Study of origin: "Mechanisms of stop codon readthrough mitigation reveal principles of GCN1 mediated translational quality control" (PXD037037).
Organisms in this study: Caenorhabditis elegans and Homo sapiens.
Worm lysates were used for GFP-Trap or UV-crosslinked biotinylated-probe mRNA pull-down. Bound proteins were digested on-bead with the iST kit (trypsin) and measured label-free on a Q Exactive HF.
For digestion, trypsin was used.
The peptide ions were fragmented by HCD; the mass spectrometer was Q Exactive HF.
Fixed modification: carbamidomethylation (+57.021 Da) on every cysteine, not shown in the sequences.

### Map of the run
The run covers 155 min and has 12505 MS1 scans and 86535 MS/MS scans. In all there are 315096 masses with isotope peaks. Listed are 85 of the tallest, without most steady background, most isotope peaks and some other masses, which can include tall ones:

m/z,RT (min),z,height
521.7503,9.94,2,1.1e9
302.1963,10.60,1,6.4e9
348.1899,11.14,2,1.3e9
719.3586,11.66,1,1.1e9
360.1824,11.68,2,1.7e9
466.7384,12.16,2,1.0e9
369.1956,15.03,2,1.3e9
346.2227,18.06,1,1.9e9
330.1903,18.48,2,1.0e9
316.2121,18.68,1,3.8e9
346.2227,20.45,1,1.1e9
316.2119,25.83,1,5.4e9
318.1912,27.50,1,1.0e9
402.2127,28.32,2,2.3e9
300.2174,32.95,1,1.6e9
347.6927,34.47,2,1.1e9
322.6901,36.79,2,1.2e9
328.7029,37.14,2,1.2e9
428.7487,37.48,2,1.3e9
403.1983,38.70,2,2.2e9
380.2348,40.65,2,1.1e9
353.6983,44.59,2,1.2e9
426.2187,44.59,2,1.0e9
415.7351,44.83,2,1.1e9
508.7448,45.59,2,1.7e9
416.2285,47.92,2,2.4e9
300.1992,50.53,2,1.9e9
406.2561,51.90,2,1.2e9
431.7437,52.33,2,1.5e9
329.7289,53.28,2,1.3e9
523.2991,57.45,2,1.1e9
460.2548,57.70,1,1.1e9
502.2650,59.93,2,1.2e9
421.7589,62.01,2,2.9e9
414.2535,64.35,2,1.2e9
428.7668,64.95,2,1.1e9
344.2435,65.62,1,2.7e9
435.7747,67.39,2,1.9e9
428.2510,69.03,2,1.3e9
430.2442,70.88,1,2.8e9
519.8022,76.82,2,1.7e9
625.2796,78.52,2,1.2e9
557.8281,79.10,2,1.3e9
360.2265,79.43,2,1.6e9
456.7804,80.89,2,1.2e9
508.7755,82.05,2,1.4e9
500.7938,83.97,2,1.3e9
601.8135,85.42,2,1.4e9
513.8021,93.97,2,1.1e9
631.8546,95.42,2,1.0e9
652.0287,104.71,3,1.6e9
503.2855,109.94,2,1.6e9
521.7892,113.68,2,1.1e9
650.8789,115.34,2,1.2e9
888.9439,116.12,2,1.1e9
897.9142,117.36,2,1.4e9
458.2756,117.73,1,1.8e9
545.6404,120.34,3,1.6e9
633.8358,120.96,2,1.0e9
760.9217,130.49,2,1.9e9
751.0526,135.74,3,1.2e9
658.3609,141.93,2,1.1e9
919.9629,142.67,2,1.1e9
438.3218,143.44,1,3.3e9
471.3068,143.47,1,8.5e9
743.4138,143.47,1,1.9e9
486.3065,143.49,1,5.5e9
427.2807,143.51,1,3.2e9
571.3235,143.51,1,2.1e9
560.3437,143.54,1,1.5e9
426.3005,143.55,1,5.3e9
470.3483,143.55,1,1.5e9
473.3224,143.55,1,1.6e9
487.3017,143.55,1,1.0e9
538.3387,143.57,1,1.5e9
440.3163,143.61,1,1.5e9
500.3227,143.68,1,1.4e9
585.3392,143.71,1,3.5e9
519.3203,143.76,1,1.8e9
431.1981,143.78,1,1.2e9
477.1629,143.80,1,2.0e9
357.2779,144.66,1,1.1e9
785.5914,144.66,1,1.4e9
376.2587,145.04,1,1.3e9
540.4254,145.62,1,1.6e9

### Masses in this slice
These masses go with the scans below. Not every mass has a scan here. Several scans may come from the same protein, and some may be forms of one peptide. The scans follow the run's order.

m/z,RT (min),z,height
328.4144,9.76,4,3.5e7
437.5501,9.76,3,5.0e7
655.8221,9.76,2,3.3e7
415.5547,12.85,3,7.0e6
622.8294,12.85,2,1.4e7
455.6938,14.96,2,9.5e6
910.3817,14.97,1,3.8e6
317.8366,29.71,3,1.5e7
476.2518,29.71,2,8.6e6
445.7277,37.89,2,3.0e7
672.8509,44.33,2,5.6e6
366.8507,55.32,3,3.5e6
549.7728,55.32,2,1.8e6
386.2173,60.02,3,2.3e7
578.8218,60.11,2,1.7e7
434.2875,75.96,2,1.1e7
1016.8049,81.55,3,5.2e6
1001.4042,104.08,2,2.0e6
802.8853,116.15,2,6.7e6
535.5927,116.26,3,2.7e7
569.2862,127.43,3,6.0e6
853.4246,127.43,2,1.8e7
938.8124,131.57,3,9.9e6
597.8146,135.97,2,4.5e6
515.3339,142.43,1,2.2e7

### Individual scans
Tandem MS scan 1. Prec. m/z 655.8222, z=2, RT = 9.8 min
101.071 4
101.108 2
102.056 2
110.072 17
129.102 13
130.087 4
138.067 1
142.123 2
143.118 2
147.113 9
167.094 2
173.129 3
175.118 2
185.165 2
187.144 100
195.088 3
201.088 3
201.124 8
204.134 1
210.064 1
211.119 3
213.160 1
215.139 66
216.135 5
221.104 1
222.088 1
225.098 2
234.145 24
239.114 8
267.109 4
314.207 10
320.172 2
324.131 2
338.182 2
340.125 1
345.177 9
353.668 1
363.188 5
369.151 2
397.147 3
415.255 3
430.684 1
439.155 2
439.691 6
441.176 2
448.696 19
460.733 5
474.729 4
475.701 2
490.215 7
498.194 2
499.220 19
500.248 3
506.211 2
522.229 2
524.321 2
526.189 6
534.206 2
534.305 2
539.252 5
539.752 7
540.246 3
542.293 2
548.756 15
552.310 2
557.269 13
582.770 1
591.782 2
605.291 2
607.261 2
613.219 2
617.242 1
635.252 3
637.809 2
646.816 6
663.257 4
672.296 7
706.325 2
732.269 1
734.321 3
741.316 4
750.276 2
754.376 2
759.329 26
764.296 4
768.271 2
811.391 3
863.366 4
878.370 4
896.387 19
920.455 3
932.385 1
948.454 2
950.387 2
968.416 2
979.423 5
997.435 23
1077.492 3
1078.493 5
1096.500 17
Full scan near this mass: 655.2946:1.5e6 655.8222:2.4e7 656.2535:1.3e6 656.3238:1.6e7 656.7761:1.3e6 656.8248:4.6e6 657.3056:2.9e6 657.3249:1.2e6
Peptide call: TIVTHSDGHESK
Estimated confidence: 0.99
Fragment ions: 187.14 -> a2, 215.14 -> b2, 759.33 -> y7, 234.15 -> y2, 997.44 -> y9, 499.22 -> y9++, 448.70 -> y8++, 896.39 -> y8, 1096.50 -> y10, 110.07 -> Imm-H, 548.76 -> y10++, 557.27 -> y5, 129.10 -> y1-H2O, 314.21 -> b3, 147.11 -> y1, 345.18 -> y3-H2O, 201.12 -> internal VT, 239.11 -> internal TH, 672.30 -> y6, 490.22 -> y9-H2O++, 539.75 -> y10-H2O++, 439.69 -> y8-H2O++, 646.82 -> precursor-H2O++, 1078.49 -> y10-H2O, 363.19 -> y3, 216.14 -> y2-H2O, 539.25 -> b10++, 979.42 -> y9-H2O, 130.09 -> y1-NH3, 474.73 -> b9++, 878.37 -> y8-H2O, 741.32 -> y7-H2O, 267.11 -> internal HE, 173.13 -> internal VT-CO, 540.25 -> y5-NH3, 1077.49 -> b10, 195.09 -> internal GH, 415.26 -> b4, 920.46 -> a9, 811.39 -> b8, 397.15 -> internal HSDG, 500.25 -> y4, 211.12 -> internal TH-CO, 605.29 -> y11++, 534.31 -> b5-H2O, 948.45 -> b9, 324.13 -> internal GHE, 439.16 -> internal DGHE, 754.38 -> b7, 102.06 -> Imm-E, 338.18 -> internal VTH, 320.17 -> b6++, 524.32 -> a5, 167.09 -> internal GH-CO, 185.17 -> internal IV-CO, 101.11 -> Imm-K, 225.10 -> internal HS, 441.18 -> internal THSD, 552.31 -> b5, 213.16 -> internal IV, 582.77 -> b11++, 340.13 -> internal HSD, 221.10 -> internal TH-H2O

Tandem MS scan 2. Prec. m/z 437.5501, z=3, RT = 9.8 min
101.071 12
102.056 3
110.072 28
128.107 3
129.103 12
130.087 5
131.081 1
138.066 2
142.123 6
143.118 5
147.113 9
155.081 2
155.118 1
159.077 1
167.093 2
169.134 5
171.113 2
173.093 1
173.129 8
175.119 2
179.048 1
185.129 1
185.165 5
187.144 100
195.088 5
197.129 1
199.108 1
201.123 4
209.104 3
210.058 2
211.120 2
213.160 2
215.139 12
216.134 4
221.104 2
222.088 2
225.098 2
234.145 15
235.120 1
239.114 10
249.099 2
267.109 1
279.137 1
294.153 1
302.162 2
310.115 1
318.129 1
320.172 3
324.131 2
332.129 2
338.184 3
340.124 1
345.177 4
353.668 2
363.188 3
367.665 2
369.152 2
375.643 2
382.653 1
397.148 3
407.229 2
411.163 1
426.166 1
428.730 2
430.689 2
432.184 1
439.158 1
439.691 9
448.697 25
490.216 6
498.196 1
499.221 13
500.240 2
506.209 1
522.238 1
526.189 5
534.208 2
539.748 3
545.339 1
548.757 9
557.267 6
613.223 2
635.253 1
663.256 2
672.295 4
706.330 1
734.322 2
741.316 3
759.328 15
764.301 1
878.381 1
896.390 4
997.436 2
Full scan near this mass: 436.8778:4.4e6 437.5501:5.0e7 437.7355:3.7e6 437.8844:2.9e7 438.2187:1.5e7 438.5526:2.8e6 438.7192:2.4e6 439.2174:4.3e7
The same neutral mass as scan 1, at another charge and at about the same time. Shared peaks include that scan's y5, y6, y7, y8, y8++, y9, y9++ and y10++.
Peptide call: TIVTHSDGHESK
Estimated confidence: 0.99
Fragment ions: 187.14 -> a2, 110.07 -> Imm-H, 448.70 -> y8++, 234.15 -> y2, 759.33 -> y7, 499.22 -> y9++, 129.10 -> y1-H2O, 215.14 -> b2, 239.11 -> internal TH, 439.69 -> y8-H2O++, 147.11 -> y1, 548.76 -> y10++, 173.13 -> internal VT-CO, 557.27 -> y5, 490.22 -> y9-H2O++, 130.09 -> y1-NH3, 185.17 -> internal IV-CO, 195.09 -> internal GH, 896.39 -> y8, 345.18 -> y3-H2O, 216.13 -> y2-H2O, 672.30 -> y6, 201.12 -> internal VT, 338.18 -> internal VTH, 539.75 -> y10-H2O++, 320.17 -> internal VTH-H2O, 102.06 -> Imm-E, 397.15 -> internal HSDG, 741.32 -> y7-H2O, 363.19 -> y3, 225.10 -> internal HS, 167.09 -> internal GH-CO, 211.12 -> internal TH-CO, 324.13 -> internal GHE, 997.44 -> y9, 213.16 -> internal IV, 221.10 -> internal TH-H2O, 249.10 -> internal HE-H2O, 267.11 -> internal HE, 340.12 -> internal HSD, 439.16 -> internal DGHE, 197.13 -> b2-H2O, 310.12 -> internal DGH, 878.38 -> y8-H2O, 279.14 -> y5++, 411.16 -> internal GHES, 173.09 -> y3-H2O++

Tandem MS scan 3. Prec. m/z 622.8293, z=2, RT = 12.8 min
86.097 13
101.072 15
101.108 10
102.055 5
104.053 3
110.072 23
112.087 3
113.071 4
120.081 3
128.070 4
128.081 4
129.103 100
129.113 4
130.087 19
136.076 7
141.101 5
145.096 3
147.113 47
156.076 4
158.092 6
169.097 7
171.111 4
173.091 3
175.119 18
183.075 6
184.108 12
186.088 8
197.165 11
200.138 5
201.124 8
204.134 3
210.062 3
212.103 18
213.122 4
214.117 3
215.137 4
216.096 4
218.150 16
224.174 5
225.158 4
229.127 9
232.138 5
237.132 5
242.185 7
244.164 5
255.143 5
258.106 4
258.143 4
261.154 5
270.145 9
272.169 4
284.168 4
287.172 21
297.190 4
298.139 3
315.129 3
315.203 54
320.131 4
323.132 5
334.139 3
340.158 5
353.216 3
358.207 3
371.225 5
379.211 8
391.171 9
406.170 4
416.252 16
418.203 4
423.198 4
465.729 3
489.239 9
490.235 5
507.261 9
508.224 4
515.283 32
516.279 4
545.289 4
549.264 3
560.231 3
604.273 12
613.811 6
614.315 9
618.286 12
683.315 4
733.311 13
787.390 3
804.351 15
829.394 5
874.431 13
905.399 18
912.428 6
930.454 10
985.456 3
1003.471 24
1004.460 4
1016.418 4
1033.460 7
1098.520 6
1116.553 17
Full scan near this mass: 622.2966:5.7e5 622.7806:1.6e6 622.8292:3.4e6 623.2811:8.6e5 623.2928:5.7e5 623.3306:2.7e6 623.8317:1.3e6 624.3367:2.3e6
Peptide call: KLESNQETPAK
Estimated confidence: 0.99
Fragment ions: 129.10 -> y1-H2O, 315.20 -> y3, 147.11 -> y1, 1003.47 -> y9, 130.09 -> y1-NH3, 1116.55 -> y10, 416.25 -> y4, 218.15 -> y2, 101.07 -> Imm-Q, 86.10 -> Imm-L/I, 874.43 -> y8, 101.11 -> a1, 930.45 -> b8, 270.15 -> internal TPA, 614.32 -> precursor-NH3++, 201.12 -> y2-NH3, 242.19 -> b2, 912.43 -> b8-H2O, 613.81 -> precursor-H2O++, 224.17 -> b2-H2O, 829.39 -> b7, 371.23 -> b3, 102.06 -> Imm-E, 200.14 -> y2-H2O, 225.16 -> b2-NH3, 545.29 -> y5, 297.19 -> y3-H2O, 985.46 -> y9-H2O, 353.22 -> b3-H2O, 787.39 -> y7, 465.73 -> b8++

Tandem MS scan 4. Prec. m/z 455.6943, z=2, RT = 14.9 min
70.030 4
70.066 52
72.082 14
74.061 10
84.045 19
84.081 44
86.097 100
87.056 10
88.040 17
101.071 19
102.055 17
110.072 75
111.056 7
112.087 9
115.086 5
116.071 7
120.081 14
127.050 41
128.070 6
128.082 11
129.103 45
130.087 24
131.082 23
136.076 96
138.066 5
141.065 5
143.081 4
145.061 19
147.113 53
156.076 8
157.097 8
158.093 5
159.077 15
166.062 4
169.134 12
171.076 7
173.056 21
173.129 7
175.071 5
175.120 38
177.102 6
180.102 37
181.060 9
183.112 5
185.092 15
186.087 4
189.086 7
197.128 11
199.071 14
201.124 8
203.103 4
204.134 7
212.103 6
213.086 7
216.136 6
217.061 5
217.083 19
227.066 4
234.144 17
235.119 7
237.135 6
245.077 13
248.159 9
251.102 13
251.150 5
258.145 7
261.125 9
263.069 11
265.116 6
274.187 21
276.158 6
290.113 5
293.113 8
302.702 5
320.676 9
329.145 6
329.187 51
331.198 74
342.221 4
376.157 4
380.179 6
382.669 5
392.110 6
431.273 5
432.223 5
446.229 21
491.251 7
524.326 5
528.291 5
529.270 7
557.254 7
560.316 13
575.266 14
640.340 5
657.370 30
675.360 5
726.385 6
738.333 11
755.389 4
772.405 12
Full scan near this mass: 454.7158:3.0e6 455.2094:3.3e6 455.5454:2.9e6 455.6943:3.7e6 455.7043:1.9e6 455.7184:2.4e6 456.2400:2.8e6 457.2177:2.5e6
Peptide call: GDYEDPSK
Estimated confidence: 0.95
Fragment ions: 136.08 -> Imm-Y, 331.20 -> y3, 147.11 -> y1, 70.07 -> Imm-P, 129.10 -> y1-H2O, 84.08 -> Imm-K-NH3, 130.09 -> y1-NH3, 173.06 -> b2, 446.23 -> y4, 145.06 -> a2, 84.05 -> Imm-E-H2O, 234.14 -> y2, 102.06 -> Imm-E, 88.04 -> Imm-D, 575.27 -> y5, 738.33 -> y6, 557.25 -> y5-H2O, 216.14 -> y2-H2O

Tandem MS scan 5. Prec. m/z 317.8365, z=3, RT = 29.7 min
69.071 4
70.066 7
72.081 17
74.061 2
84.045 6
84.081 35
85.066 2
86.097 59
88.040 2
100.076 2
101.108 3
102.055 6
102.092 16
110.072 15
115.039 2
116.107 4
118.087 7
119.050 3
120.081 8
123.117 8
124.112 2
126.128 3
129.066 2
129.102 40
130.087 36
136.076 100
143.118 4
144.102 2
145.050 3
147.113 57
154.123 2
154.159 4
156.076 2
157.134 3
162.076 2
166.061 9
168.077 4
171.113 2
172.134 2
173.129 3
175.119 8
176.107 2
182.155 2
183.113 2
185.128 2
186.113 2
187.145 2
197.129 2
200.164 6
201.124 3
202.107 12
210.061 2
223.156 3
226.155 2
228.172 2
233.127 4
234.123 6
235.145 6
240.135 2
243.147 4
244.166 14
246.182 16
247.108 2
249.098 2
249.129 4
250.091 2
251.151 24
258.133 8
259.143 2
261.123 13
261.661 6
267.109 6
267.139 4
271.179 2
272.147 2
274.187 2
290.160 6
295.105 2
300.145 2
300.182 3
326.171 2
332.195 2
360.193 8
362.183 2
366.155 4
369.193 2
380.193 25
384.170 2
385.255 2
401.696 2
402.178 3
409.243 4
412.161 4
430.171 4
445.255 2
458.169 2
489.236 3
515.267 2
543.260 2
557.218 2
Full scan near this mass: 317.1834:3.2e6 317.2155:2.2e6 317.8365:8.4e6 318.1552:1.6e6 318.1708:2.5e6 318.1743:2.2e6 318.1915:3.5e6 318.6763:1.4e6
Peptide call: IHEYYVK
Estimated confidence: 0.95
Fragment ions: 136.08 -> Imm-Y, 86.10 -> Imm-L/I, 147.11 -> y1, 129.10 -> y1-H2O, 130.09 -> y1-NH3, 84.08 -> Imm-K-NH3, 380.19 -> b3, 251.15 -> b2, 72.08 -> Imm-V, 246.18 -> y2, 110.07 -> Imm-H, 102.06 -> Imm-E, 267.11 -> internal HE, 84.05 -> Imm-E-H2O, 430.17 -> internal HEY, 412.16 -> internal HEY-H2O, 409.24 -> y3, 223.16 -> a2, 101.11 -> Imm-K, 249.10 -> internal HE-H2O, 74.06 -> y1++, 543.26 -> b4, 362.18 -> b3-H2O, 228.17 -> y2-H2O

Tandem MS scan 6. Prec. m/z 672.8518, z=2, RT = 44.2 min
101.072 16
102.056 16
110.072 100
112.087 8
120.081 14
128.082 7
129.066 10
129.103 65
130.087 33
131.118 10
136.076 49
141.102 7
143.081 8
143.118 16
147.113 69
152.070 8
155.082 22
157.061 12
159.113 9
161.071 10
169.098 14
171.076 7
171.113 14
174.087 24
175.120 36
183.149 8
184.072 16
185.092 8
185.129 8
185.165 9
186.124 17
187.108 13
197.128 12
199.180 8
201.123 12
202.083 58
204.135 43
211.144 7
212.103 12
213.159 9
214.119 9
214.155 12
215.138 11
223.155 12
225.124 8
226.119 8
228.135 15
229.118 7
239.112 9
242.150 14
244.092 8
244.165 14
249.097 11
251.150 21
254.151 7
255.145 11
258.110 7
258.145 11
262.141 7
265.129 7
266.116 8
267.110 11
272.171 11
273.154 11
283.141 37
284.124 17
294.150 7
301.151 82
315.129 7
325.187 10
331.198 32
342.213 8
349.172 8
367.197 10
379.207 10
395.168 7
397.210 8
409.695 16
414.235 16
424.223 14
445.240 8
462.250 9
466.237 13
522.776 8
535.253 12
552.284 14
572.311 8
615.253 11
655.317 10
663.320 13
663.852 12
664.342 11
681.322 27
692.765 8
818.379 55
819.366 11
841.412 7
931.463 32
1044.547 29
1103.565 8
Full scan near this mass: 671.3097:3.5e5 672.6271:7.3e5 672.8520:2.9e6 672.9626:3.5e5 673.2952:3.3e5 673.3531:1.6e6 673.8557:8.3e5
Peptide call: NSVLLHEQGYGK
Estimated confidence: 0.99
Fragment ions: 110.07 -> Imm-H, 301.15 -> b3, 147.11 -> y1, 129.10 -> y1-H2O, 202.08 -> b2, 818.38 -> y7, 136.08 -> Imm-Y, 204.14 -> y2, 283.14 -> b3-H2O, 130.09 -> y1-NH3, 931.46 -> y8, 1044.55 -> y9, 681.32 -> y6, 174.09 -> a2, 251.15 -> internal LH, 186.12 -> y2-H2O, 284.12 -> b3-NH3, 414.24 -> b4, 409.70 -> y7++, 102.06 -> Imm-E, 101.07 -> Imm-Q, 184.07 -> b2-H2O, 424.22 -> y4, 552.28 -> y5, 663.32 -> y6-H2O, 187.11 -> y2-NH3, 466.24 -> y8++, 223.16 -> internal LH-CO, 535.25 -> y5-NH3, 663.85 -> precursor-H2O++, 664.34 -> precursor-NH3++, 267.11 -> internal HE, 273.15 -> a3, 249.10 -> internal HE-H2O, 367.20 -> y3, 185.17 -> internal VL-CO, 239.11 -> internal HE-CO, 213.16 -> internal VL, 522.78 -> y9++, 572.31 -> y10++, 397.21 -> b7++, 258.11 -> internal EQ, 395.17 -> internal HEQ, 315.13 -> internal EQG

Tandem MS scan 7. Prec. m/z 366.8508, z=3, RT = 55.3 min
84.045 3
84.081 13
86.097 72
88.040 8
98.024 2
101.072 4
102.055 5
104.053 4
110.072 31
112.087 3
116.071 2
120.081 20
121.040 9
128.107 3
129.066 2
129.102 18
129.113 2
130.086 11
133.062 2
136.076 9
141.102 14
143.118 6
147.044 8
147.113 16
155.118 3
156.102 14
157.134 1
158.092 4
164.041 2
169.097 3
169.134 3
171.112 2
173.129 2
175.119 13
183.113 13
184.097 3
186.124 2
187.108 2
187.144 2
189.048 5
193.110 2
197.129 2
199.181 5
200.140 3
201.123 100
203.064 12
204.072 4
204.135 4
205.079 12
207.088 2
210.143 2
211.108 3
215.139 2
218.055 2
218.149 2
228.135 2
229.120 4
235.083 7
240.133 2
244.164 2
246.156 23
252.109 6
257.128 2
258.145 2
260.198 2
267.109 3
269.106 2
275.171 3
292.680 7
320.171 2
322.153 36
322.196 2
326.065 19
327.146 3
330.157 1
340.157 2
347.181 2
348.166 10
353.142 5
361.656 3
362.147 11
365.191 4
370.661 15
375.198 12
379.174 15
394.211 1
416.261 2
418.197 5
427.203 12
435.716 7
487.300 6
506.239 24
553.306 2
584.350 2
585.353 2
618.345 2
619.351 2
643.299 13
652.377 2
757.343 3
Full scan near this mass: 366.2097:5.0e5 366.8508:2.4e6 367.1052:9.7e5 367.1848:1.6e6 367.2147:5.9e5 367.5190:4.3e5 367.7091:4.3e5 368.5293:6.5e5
Peptide call: DILNHMEAR
Estimated confidence: 0.99
Fragment ions: 201.12 -> a2, 86.10 -> Imm-L/I, 322.15 -> y5++, 110.07 -> Imm-H, 506.24 -> y4, 246.16 -> y2, 370.66 -> y6-NH3++, 379.17 -> y6++, 175.12 -> y1, 643.30 -> y5, 375.20 -> y3, 88.04 -> a1, 435.72 -> y7++, 252.11 -> internal NH, 102.06 -> Imm-E, 229.12 -> b2, 365.19 -> internal LNH, 104.05 -> Imm-M, 158.09 -> y1-NH3, 112.09 -> Imm-R-NH3, 84.05 -> Imm-E-H2O, 200.14 -> internal LN-CO, 757.34 -> y6, 211.11 -> b2-H2O, 228.14 -> internal LN, 269.11 -> internal HM, 129.11 -> Imm-R

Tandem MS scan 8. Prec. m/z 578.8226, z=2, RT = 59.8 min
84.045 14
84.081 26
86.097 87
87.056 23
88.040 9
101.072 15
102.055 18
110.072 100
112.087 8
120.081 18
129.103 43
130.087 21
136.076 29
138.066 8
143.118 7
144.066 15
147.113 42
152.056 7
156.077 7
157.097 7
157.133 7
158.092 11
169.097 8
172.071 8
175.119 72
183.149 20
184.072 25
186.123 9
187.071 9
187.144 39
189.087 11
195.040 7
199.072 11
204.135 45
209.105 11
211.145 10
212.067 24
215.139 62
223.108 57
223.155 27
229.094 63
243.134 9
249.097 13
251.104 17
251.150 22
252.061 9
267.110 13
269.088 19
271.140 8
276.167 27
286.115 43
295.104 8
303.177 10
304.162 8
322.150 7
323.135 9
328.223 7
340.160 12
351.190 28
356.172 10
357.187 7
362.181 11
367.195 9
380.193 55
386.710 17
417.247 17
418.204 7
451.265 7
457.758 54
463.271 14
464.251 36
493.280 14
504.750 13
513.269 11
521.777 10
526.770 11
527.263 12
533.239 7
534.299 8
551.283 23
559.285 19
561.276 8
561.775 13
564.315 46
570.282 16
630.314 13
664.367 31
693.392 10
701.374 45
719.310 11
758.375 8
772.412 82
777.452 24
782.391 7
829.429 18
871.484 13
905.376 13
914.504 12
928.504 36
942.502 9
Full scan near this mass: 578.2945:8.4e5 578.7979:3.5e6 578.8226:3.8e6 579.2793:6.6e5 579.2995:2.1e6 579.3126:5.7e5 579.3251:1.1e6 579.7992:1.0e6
Peptide call: IEHILSPYGK
Estimated confidence: 0.99
Fragment ions: 110.07 -> Imm-H, 86.10 -> Imm-L/I, 215.14 -> a2, 380.19 -> b3, 457.76 -> y8++, 204.14 -> y2, 129.10 -> y1-H2O, 147.11 -> y1, 464.25 -> y4, 664.37 -> y6, 136.08 -> Imm-Y, 84.08 -> Imm-K-NH3, 777.45 -> y7, 551.28 -> y5, 130.09 -> y1-NH3, 102.06 -> Imm-E, 493.28 -> b4, 84.05 -> Imm-E-H2O, 914.50 -> y8, 362.18 -> b3-H2O, 693.39 -> b6, 186.12 -> y2-H2O, 367.20 -> y3, 243.13 -> b2, 451.27 -> internal HILS

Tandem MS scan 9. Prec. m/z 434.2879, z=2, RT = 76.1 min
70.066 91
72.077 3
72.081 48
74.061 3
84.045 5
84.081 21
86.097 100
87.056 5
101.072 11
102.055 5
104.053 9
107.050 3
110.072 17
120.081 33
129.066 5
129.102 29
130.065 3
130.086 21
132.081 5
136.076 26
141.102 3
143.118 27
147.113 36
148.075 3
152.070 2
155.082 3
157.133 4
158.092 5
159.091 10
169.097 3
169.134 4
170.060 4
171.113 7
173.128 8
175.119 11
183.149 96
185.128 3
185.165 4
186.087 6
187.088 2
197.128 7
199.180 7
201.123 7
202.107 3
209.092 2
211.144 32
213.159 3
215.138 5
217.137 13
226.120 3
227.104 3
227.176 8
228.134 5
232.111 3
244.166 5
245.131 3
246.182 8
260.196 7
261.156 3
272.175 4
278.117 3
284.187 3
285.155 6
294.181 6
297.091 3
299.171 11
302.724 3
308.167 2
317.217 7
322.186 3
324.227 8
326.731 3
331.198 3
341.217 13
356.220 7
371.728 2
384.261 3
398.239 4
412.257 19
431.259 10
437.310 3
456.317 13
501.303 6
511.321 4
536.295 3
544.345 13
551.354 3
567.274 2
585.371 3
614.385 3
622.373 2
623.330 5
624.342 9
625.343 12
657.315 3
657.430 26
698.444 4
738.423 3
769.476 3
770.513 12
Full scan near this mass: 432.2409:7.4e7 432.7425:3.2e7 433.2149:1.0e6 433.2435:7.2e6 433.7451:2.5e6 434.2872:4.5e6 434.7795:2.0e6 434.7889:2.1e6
Peptide call: PIIINAVK
Estimated confidence: 0.99
Fragment ions: 86.10 -> Imm-L/I, 183.15 -> a2, 70.07 -> Imm-P, 72.08 -> Imm-V, 147.11 -> y1, 211.14 -> b2, 129.10 -> y1-H2O, 143.12 -> internal AV-CO, 657.43 -> y6, 84.08 -> Imm-K-NH3, 130.09 -> y1-NH3, 412.26 -> internal IINA, 544.35 -> y5, 341.22 -> internal IIN, 770.51 -> y7, 299.17 -> internal INA, 431.26 -> y4, 246.18 -> y2, 227.18 -> internal II, 324.23 -> b3, 199.18 -> internal II-CO, 171.11 -> internal AV, 317.22 -> y3, 186.09 -> internal NA, 285.16 -> internal NAV, 158.09 -> internal NA-CO, 87.06 -> Imm-N, 228.13 -> internal IN, 398.24 -> internal INAV, 437.31 -> b4, 551.35 -> b5

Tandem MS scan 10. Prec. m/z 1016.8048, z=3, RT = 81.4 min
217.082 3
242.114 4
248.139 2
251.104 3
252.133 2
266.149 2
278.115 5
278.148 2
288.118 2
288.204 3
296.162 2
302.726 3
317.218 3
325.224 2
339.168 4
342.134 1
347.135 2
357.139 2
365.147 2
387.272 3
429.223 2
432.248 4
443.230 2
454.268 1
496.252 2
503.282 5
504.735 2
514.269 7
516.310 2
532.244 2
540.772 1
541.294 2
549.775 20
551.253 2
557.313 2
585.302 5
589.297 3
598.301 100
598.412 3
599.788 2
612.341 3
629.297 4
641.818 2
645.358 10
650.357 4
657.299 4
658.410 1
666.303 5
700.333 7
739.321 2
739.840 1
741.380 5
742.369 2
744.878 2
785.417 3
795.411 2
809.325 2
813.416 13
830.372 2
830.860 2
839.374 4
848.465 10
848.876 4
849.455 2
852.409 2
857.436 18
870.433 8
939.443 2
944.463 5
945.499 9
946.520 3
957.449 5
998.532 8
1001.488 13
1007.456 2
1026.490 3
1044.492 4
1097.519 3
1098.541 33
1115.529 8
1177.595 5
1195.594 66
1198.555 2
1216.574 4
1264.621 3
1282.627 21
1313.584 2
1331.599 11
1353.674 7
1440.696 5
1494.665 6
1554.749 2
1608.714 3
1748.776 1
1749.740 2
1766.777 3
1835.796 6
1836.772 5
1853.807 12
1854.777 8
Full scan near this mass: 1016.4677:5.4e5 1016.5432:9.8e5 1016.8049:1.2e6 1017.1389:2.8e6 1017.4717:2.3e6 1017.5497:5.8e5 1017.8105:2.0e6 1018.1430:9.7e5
Peptide call: KPVESAEESSATDYNSASPPGSPDEEVLR
Estimated confidence: 0.99
Fragment ions: 598.30 -> y11++, 1195.59 -> y11, 1098.54 -> y10, 1282.63 -> y12, 549.78 -> y10++, 857.44 -> y7, 1001.49 -> y9, 1853.81 -> b18, 1331.60 -> b13, 645.36 -> y5, 870.43 -> b8, 1115.53 -> b11, 1353.67 -> y13, 1494.67 -> b14, 1835.80 -> b18-H2O, 957.45 -> b9, 1177.60 -> y11-H2O, 944.46 -> y8, 278.12 -> internal YN, 666.30 -> b13++, 1836.77 -> b18-NH3, 1440.70 -> y14, 741.38 -> b7, 1216.57 -> b12, 839.37 -> b16-H2O++, 657.30 -> b13-H2O++, 339.17 -> internal SPPG, 242.11 -> internal PGS, 1044.49 -> b10, 1097.52 -> b11-H2O, 1766.78 -> b17, 589.30 -> y11-H2O++, 1608.71 -> b15, 612.34 -> b6, 1264.62 -> y12-H2O, 387.27 -> y3, 288.20 -> y2, 1026.49 -> b10-H2O, 217.08 -> internal ES, 429.22 -> y7++, 1313.58 -> b13-H2O, 641.82 -> y12++, 325.22 -> b3, 742.37 -> y6-H2O, 852.41 -> b8-H2O, 1198.56 -> b12-H2O, 1554.75 -> y15, 541.29 -> b5, 347.14 -> internal YNS-H2O, 516.31 -> y4, 252.13 -> internal PPG, 357.14 -> internal GSPD, 599.79 -> b12-H2O++, 365.15 -> internal YNS, 1749.74 -> b17-NH3, 288.12 -> internal ESA, 939.44 -> b9-H2O, 739.32 -> b14-NH3++, 1748.78 -> b17-H2O, 540.77 -> y10-H2O++, 454.27 -> b4

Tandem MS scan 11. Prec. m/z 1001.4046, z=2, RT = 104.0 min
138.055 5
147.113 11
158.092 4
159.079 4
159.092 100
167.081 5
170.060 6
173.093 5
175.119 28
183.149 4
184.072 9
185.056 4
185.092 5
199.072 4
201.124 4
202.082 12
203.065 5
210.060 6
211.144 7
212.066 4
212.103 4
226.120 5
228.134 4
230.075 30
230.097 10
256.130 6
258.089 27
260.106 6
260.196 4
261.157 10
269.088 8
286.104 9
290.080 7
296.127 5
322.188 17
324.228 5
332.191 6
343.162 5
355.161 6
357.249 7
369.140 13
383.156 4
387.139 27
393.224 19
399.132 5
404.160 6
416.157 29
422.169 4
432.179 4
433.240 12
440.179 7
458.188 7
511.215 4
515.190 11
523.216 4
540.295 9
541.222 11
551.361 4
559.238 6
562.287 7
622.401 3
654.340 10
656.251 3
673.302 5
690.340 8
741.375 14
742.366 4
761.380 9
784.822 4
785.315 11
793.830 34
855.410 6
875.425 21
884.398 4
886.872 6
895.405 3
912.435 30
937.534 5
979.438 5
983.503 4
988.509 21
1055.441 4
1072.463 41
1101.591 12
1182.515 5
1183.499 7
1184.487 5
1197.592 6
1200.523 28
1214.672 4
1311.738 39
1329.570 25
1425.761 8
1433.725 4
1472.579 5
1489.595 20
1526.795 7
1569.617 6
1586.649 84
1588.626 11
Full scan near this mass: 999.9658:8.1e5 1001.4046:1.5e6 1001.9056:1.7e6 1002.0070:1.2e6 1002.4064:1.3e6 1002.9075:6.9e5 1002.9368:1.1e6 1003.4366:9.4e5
Peptide call: NDWPCEQCGNSNFAFR
Estimated confidence: 0.99
Fragment ions: 159.09 -> Imm-W, 1586.65 -> y13, 1072.46 -> y9, 793.83 -> y13++, 230.08 -> b2, 912.44 -> y8, 416.16 -> b3, 175.12 -> y1, 1200.52 -> y10, 258.09 -> internal PC, 1329.57 -> y11, 1489.60 -> y12, 393.22 -> y3, 322.19 -> y2, 741.38 -> y6, 202.08 -> a2, 785.32 -> y13-NH3++, 515.19 -> internal PCEQ, 230.10 -> internal PC-CO, 654.34 -> y5, 540.30 -> y4, 1183.50 -> y10-NH3, 290.08 -> internal CE, 1569.62 -> y13-NH3, 855.41 -> y7, 886.87 -> y14++, 1182.52 -> y10-H2O, 399.13 -> b3-NH3, 1472.58 -> y12-NH3, 1055.44 -> y9-NH3, 212.07 -> b2-H2O, 158.09 -> y1-NH3, 784.82 -> y13-H2O++, 895.41 -> y8-NH3
Probably mixed in: DSTTATNPLLLNAQETANK (2+), giving 147.11 -> y1, 203.07 -> b2, 261.16 -> y2, 332.19 -> y3, 433.24 -> y4, 562.29 -> y5, 690.34 -> y6, 761.38 -> y7, 875.43 -> y8, 988.51 -> y9, 1101.59 -> y10, 1214.67 -> y11

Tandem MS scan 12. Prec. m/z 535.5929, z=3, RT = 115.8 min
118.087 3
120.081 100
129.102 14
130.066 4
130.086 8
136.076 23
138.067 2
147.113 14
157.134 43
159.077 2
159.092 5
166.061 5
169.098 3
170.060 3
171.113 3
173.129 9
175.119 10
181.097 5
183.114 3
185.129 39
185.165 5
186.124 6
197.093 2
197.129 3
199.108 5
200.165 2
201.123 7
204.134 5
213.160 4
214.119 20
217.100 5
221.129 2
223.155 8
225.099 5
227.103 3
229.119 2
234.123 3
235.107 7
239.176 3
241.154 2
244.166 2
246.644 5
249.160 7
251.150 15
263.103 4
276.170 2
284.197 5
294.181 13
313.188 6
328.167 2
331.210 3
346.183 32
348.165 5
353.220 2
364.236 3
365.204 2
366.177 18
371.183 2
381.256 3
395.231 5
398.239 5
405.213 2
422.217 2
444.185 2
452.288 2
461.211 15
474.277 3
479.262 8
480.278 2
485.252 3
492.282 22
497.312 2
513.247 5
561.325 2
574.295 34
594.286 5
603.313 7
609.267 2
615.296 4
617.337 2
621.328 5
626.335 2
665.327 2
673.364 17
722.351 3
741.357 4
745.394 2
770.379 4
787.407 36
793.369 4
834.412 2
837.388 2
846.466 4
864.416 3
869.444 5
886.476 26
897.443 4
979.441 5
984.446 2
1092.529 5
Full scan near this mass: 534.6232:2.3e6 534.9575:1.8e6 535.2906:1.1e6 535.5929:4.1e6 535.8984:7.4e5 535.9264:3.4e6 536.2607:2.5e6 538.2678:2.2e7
Peptide call: FDIHLDAGDEPTFK
Estimated confidence: 0.99
Fragment ions: 120.08 -> Imm-F, 492.28 -> y4, 366.18 -> internal DIH, 147.11 -> y1, 129.10 -> y1-H2O, 294.18 -> y2, 130.09 -> y1-NH3, 479.26 -> internal DIHL, 603.31 -> y5-H2O, 235.11 -> a2, 513.25 -> b4, 395.23 -> y3, 979.44 -> y9, 621.33 -> y5, 246.64 -> y4++, 1092.53 -> y10, 615.30 -> y11++, 263.10 -> b2, 793.37 -> y7, 741.36 -> b6, 485.25 -> a4, 474.28 -> y4-H2O, 364.24 -> internal IHL, 864.42 -> y8, 276.17 -> y2-H2O, 984.45 -> b9, 626.34 -> b5, 371.18 -> b6++

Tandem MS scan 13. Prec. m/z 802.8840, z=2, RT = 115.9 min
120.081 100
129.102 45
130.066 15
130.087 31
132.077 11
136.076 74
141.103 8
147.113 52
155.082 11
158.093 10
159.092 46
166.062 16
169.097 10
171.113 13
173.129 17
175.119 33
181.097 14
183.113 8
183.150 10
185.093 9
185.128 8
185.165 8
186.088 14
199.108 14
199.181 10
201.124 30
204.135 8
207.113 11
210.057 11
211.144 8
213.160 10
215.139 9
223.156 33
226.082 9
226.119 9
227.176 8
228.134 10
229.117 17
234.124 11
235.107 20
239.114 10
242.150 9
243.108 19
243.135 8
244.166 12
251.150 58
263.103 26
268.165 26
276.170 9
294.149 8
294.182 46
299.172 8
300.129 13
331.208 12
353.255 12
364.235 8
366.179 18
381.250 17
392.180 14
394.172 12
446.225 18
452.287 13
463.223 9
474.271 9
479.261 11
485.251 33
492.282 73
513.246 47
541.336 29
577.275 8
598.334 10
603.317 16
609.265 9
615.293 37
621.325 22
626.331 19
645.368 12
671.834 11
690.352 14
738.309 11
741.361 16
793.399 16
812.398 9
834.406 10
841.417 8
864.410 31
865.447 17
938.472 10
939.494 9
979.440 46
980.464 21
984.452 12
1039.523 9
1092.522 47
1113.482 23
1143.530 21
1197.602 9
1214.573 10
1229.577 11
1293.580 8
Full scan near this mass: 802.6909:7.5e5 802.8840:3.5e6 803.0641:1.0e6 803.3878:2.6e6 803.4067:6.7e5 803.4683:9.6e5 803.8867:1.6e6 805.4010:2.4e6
The same neutral mass as scan 12, in a different charge state and at about the same time. Shared peaks include that scan's y1, y2, y4, y5, y8, y9, y10 and y11++.
Peptide call: FDIHLDAGDEPTFK
Estimated confidence: 0.99
Fragment ions: 120.08 -> Imm-F, 492.28 -> y4, 147.11 -> y1, 513.25 -> b4, 1092.52 -> y10, 294.18 -> y2, 979.44 -> y9, 129.10 -> y1-H2O, 615.29 -> y11++, 485.25 -> a4, 130.09 -> y1-NH3, 864.41 -> y8, 263.10 -> b2, 1113.48 -> b10, 621.33 -> y5, 235.11 -> a2, 626.33 -> b5, 366.18 -> internal DIH, 603.32 -> y5-H2O, 741.36 -> b6, 984.45 -> b9, 1229.58 -> y11, 671.83 -> y12++, 479.26 -> internal DIHL, 598.33 -> a5, 474.27 -> y4-H2O, 276.17 -> y2-H2O, 812.40 -> b7, 1293.58 -> b12-H2O, 364.24 -> internal IHL

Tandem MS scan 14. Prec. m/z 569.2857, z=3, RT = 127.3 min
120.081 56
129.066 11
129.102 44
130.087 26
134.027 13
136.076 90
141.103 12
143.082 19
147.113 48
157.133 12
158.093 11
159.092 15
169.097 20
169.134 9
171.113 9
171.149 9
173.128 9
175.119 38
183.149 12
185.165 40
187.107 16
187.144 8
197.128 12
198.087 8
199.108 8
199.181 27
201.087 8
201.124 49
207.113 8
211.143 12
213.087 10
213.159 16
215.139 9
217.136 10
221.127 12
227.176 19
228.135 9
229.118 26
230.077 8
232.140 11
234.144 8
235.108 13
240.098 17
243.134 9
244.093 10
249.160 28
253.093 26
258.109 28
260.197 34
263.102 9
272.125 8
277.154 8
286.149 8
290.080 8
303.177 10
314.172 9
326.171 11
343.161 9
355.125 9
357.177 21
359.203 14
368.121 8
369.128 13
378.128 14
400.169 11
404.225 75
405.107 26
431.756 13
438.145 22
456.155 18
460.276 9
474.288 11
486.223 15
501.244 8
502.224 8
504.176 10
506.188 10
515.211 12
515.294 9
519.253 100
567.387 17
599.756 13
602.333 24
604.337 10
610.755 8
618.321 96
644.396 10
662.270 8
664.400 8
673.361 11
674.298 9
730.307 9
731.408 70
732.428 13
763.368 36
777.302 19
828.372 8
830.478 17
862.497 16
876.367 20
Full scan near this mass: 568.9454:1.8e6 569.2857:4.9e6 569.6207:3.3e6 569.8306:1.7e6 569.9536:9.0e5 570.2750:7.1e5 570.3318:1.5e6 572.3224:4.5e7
Peptide call: AAEQDFDVVLVDTAGR
Estimated confidence: 0.99
Fragment ions: 519.25 -> y5, 618.32 -> y6, 404.23 -> y4, 731.41 -> y7, 120.08 -> Imm-F, 175.12 -> y1, 876.37 -> b8, 777.30 -> b7, 143.08 -> b2, 830.48 -> y8, 378.13 -> internal DFD, 515.21 -> b5, 158.09 -> y1-NH3, 232.14 -> y2, 303.18 -> y3, 506.19 -> internal QDFD, 314.17 -> internal DVV, 501.24 -> y5-H2O, 286.15 -> y3-NH3, 502.22 -> y5-NH3, 272.13 -> b3, 662.27 -> b6

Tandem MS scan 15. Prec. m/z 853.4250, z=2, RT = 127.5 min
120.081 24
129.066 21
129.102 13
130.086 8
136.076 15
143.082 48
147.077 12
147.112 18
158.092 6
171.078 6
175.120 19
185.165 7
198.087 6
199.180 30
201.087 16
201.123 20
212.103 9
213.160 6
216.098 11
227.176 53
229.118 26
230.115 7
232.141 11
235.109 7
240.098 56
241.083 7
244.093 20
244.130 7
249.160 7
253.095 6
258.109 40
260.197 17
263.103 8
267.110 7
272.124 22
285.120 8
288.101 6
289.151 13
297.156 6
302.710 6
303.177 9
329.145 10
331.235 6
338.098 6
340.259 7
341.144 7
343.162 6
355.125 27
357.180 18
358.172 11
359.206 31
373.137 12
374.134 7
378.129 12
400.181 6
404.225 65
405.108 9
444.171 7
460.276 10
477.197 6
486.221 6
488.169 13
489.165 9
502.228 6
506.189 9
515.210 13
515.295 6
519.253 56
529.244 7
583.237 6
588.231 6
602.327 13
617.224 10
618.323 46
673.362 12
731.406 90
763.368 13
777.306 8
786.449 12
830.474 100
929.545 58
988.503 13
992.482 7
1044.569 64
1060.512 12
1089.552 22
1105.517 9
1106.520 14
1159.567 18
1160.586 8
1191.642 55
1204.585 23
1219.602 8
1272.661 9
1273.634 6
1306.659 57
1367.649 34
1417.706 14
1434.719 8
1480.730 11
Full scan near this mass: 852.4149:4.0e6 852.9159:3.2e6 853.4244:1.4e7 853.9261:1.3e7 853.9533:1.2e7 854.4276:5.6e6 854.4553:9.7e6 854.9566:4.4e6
The same neutral mass as scan 14, in a different charge state and at about the same time. Recurring here: that scan's y1, y2, y3, y4, y5, y6, y7 and y8.
Peptide call: AAEQDFDVVLVDTAGR
Estimated confidence: 0.99
Fragment ions: 830.47 -> y8, 731.41 -> y7, 404.23 -> y4, 1044.57 -> y10, 929.55 -> y9, 1306.66 -> y12, 519.25 -> y5, 240.10 -> internal EQ-H2O, 1191.64 -> y11, 143.08 -> b2, 618.32 -> y6, 258.11 -> internal EQ, 355.13 -> internal EQD-H2O, 120.08 -> Imm-F, 272.12 -> b3, 129.07 -> internal AG, 244.09 -> internal QD, 175.12 -> y1, 201.09 -> internal AE, 1417.71 -> y13-NH3, 515.21 -> b5, 373.14 -> internal EQD, 378.13 -> internal DFD, 232.14 -> y2, 216.10 -> internal QD-CO, 329.15 -> internal AEQ, 303.18 -> y3, 212.10 -> internal TAG-H2O, 506.19 -> internal QDFD, 1434.72 -> y13, 777.31 -> b7, 263.10 -> internal DF, 244.13 -> a3, 235.11 -> internal DF-CO, 230.12 -> internal TAG, 444.17 -> internal AEQD, 185.17 -> internal VL-CO, 502.23 -> y5-NH3, 477.20 -> internal DFDV, 158.09 -> y1-NH3, 213.16 -> internal VL, 400.18 -> b4

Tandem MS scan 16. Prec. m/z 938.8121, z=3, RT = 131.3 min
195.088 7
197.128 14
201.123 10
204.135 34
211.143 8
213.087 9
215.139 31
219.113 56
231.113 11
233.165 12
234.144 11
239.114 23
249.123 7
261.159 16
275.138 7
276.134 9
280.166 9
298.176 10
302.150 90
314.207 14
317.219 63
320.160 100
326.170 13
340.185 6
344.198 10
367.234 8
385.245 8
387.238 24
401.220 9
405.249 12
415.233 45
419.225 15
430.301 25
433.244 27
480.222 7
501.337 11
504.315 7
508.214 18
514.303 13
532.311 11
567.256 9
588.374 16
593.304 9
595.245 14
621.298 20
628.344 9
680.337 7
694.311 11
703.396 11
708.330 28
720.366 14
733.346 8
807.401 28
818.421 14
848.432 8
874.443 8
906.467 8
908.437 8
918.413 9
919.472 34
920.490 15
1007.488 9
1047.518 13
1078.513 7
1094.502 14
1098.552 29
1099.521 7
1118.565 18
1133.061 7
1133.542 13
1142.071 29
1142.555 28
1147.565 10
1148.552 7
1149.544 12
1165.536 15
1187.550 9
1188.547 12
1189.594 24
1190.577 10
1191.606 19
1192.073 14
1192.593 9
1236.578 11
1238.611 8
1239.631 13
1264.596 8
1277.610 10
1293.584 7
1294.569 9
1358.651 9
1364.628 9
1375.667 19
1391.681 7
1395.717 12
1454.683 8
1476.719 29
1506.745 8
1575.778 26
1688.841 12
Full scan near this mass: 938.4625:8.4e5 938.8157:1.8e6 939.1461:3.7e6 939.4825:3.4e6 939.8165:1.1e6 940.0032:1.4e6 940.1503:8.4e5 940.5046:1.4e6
Peptide call: AFTLVSPSEGHIVTGEAAQTDDSAILGK
Estimated confidence: 0.99
Fragment ions: 320.16 -> b3, 302.15 -> b3-H2O, 317.22 -> y3, 219.11 -> b2, 415.23 -> b4-H2O, 204.14 -> y2, 919.47 -> y9, 215.14 -> internal TL, 1142.07 -> y23++, 1098.55 -> y22++, 1476.72 -> y15, 433.24 -> b4, 1575.78 -> y16, 430.30 -> y4, 1189.59 -> y12, 621.30 -> internal PSEGHI, 1375.67 -> y14, 1191.61 -> y24++, 508.21 -> internal PSEGH, 1118.57 -> y11, 588.37 -> y6, 818.42 -> y8, 314.21 -> internal TLV, 197.13 -> internal TL-H2O, 1133.54 -> y23-NH3++, 1047.52 -> y10, 1239.63 -> b12, 514.30 -> b5-H2O, 405.25 -> a4, 1688.84 -> y17, 703.40 -> y7, 231.11 -> internal FT-H2O, 532.31 -> b5, 501.34 -> y5, 201.12 -> internal VT, 1358.65 -> y14-NH3, 385.25 -> internal SAIL, 1133.06 -> y23-H2O++, 504.32 -> a5, 1148.55 -> b23-H2O++, 249.12 -> internal FT, 195.09 -> internal GH

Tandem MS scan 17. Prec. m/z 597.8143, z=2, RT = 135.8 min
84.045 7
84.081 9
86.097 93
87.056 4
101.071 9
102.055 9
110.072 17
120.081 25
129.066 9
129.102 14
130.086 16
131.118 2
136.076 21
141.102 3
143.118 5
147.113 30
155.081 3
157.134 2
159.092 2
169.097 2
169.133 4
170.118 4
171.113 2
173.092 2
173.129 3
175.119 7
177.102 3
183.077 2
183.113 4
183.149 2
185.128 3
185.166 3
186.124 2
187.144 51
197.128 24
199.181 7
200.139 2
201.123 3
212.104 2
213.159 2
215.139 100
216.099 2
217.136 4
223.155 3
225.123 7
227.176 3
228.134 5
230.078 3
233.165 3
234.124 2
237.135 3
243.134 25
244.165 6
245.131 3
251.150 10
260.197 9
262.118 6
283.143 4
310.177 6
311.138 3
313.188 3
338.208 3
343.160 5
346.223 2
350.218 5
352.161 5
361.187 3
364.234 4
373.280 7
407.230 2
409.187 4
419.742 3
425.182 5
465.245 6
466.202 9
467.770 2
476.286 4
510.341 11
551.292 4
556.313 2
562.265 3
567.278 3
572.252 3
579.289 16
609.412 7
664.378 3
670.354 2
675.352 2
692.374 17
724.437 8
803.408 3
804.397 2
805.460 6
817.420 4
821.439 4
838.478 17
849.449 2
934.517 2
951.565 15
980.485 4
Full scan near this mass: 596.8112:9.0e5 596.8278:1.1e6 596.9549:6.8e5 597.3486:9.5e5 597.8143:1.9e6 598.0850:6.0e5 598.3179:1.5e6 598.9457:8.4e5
Peptide call: TLYFNFVYK
Estimated confidence: 0.99
Fragment ions: 215.14 -> b2, 86.10 -> Imm-L/I, 187.14 -> a2, 147.11 -> y1, 120.08 -> Imm-F, 197.13 -> b2-H2O, 136.08 -> Imm-Y, 130.09 -> y1-NH3, 129.10 -> y1-H2O, 84.08 -> Imm-K-NH3, 310.18 -> y2, 262.12 -> internal FN, 425.18 -> internal YFN, 980.49 -> y7, 817.42 -> y6, 283.14 -> internal YF-CO, 87.06 -> Imm-N, 409.19 -> internal FNF, 361.19 -> internal NFV, 311.14 -> internal YF, 572.25 -> internal YFNF, 670.35 -> y5, 556.31 -> y4, 234.12 -> internal FN-CO

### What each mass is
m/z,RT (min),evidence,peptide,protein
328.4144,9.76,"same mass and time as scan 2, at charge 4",TIVTHSDGHESK,arrd-25
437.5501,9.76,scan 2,TIVTHSDGHESK,arrd-25
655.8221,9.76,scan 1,TIVTHSDGHESK,arrd-25
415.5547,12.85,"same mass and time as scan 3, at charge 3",KLESNQETPAK,arrd-25
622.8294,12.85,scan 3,KLESNQETPAK,arrd-25
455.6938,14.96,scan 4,GDYEDPSK,arrd-25
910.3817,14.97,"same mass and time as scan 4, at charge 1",GDYEDPSK,arrd-25
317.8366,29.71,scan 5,IHEYYVK,arrd-25 (or a close relative)
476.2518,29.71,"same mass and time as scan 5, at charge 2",IHEYYVK,arrd-25 (or a close relative)
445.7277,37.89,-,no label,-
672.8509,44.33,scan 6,NSVLLHEQGYGK,SRP54-type proteins GTP-binding domain-containing protein (G4RYA5)
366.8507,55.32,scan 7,DILNHMEAR,arrd-25
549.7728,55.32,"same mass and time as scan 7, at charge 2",DILNHMEAR,arrd-25
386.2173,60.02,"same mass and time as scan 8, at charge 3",IEHILSPYGK,arrd-25
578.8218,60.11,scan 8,IEHILSPYGK,arrd-25
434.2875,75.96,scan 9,PIIINAVK,arrd-25
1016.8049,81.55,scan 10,KPVESAEESSATDYNSASPPGSPDEEVLR,SRP54-type proteins GTP-binding domain-containing protein (G4RYA5)
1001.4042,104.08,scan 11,NDWPCEQCGNSNFAFR,fust-1
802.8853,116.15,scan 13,FDIHLDAGDEPTFK,arrd-25
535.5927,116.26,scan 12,FDIHLDAGDEPTFK,arrd-25
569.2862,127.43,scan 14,AAEQDFDVVLVDTAGR,SRP54-type proteins GTP-binding domain-containing protein (G4RYA5)
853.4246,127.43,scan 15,AAEQDFDVVLVDTAGR,SRP54-type proteins GTP-binding domain-containing protein (G4RYA5)
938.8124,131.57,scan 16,AFTLVSPSEGHIVTGEAAQTDDSAILGK,arrd-25
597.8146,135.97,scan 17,TLYFNFVYK,cerk-1
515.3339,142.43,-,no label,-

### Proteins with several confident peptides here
- Scans 1, 2, 3, 4, 5, 7, 8, 9, 12, 13 and 16: 9 peptides of Arrestin C-terminal-like domain-containing protein (arrd-25, Q17624). These scans cover residues 11-24, 40-47, 138-144, 146-173, 210-218, 244-254, 278-295 and 419-430 of its 584 residues. 1 of the peptides could also come from a close relative.
- Scans 6, 10, 14 and 15: 3 peptides of SRP54-type proteins GTP-binding domain-containing protein (CELE_F38A1.8, G4RYA5). These scans cover residues 180-208, 472-483 and 496-511 of its 625 residues.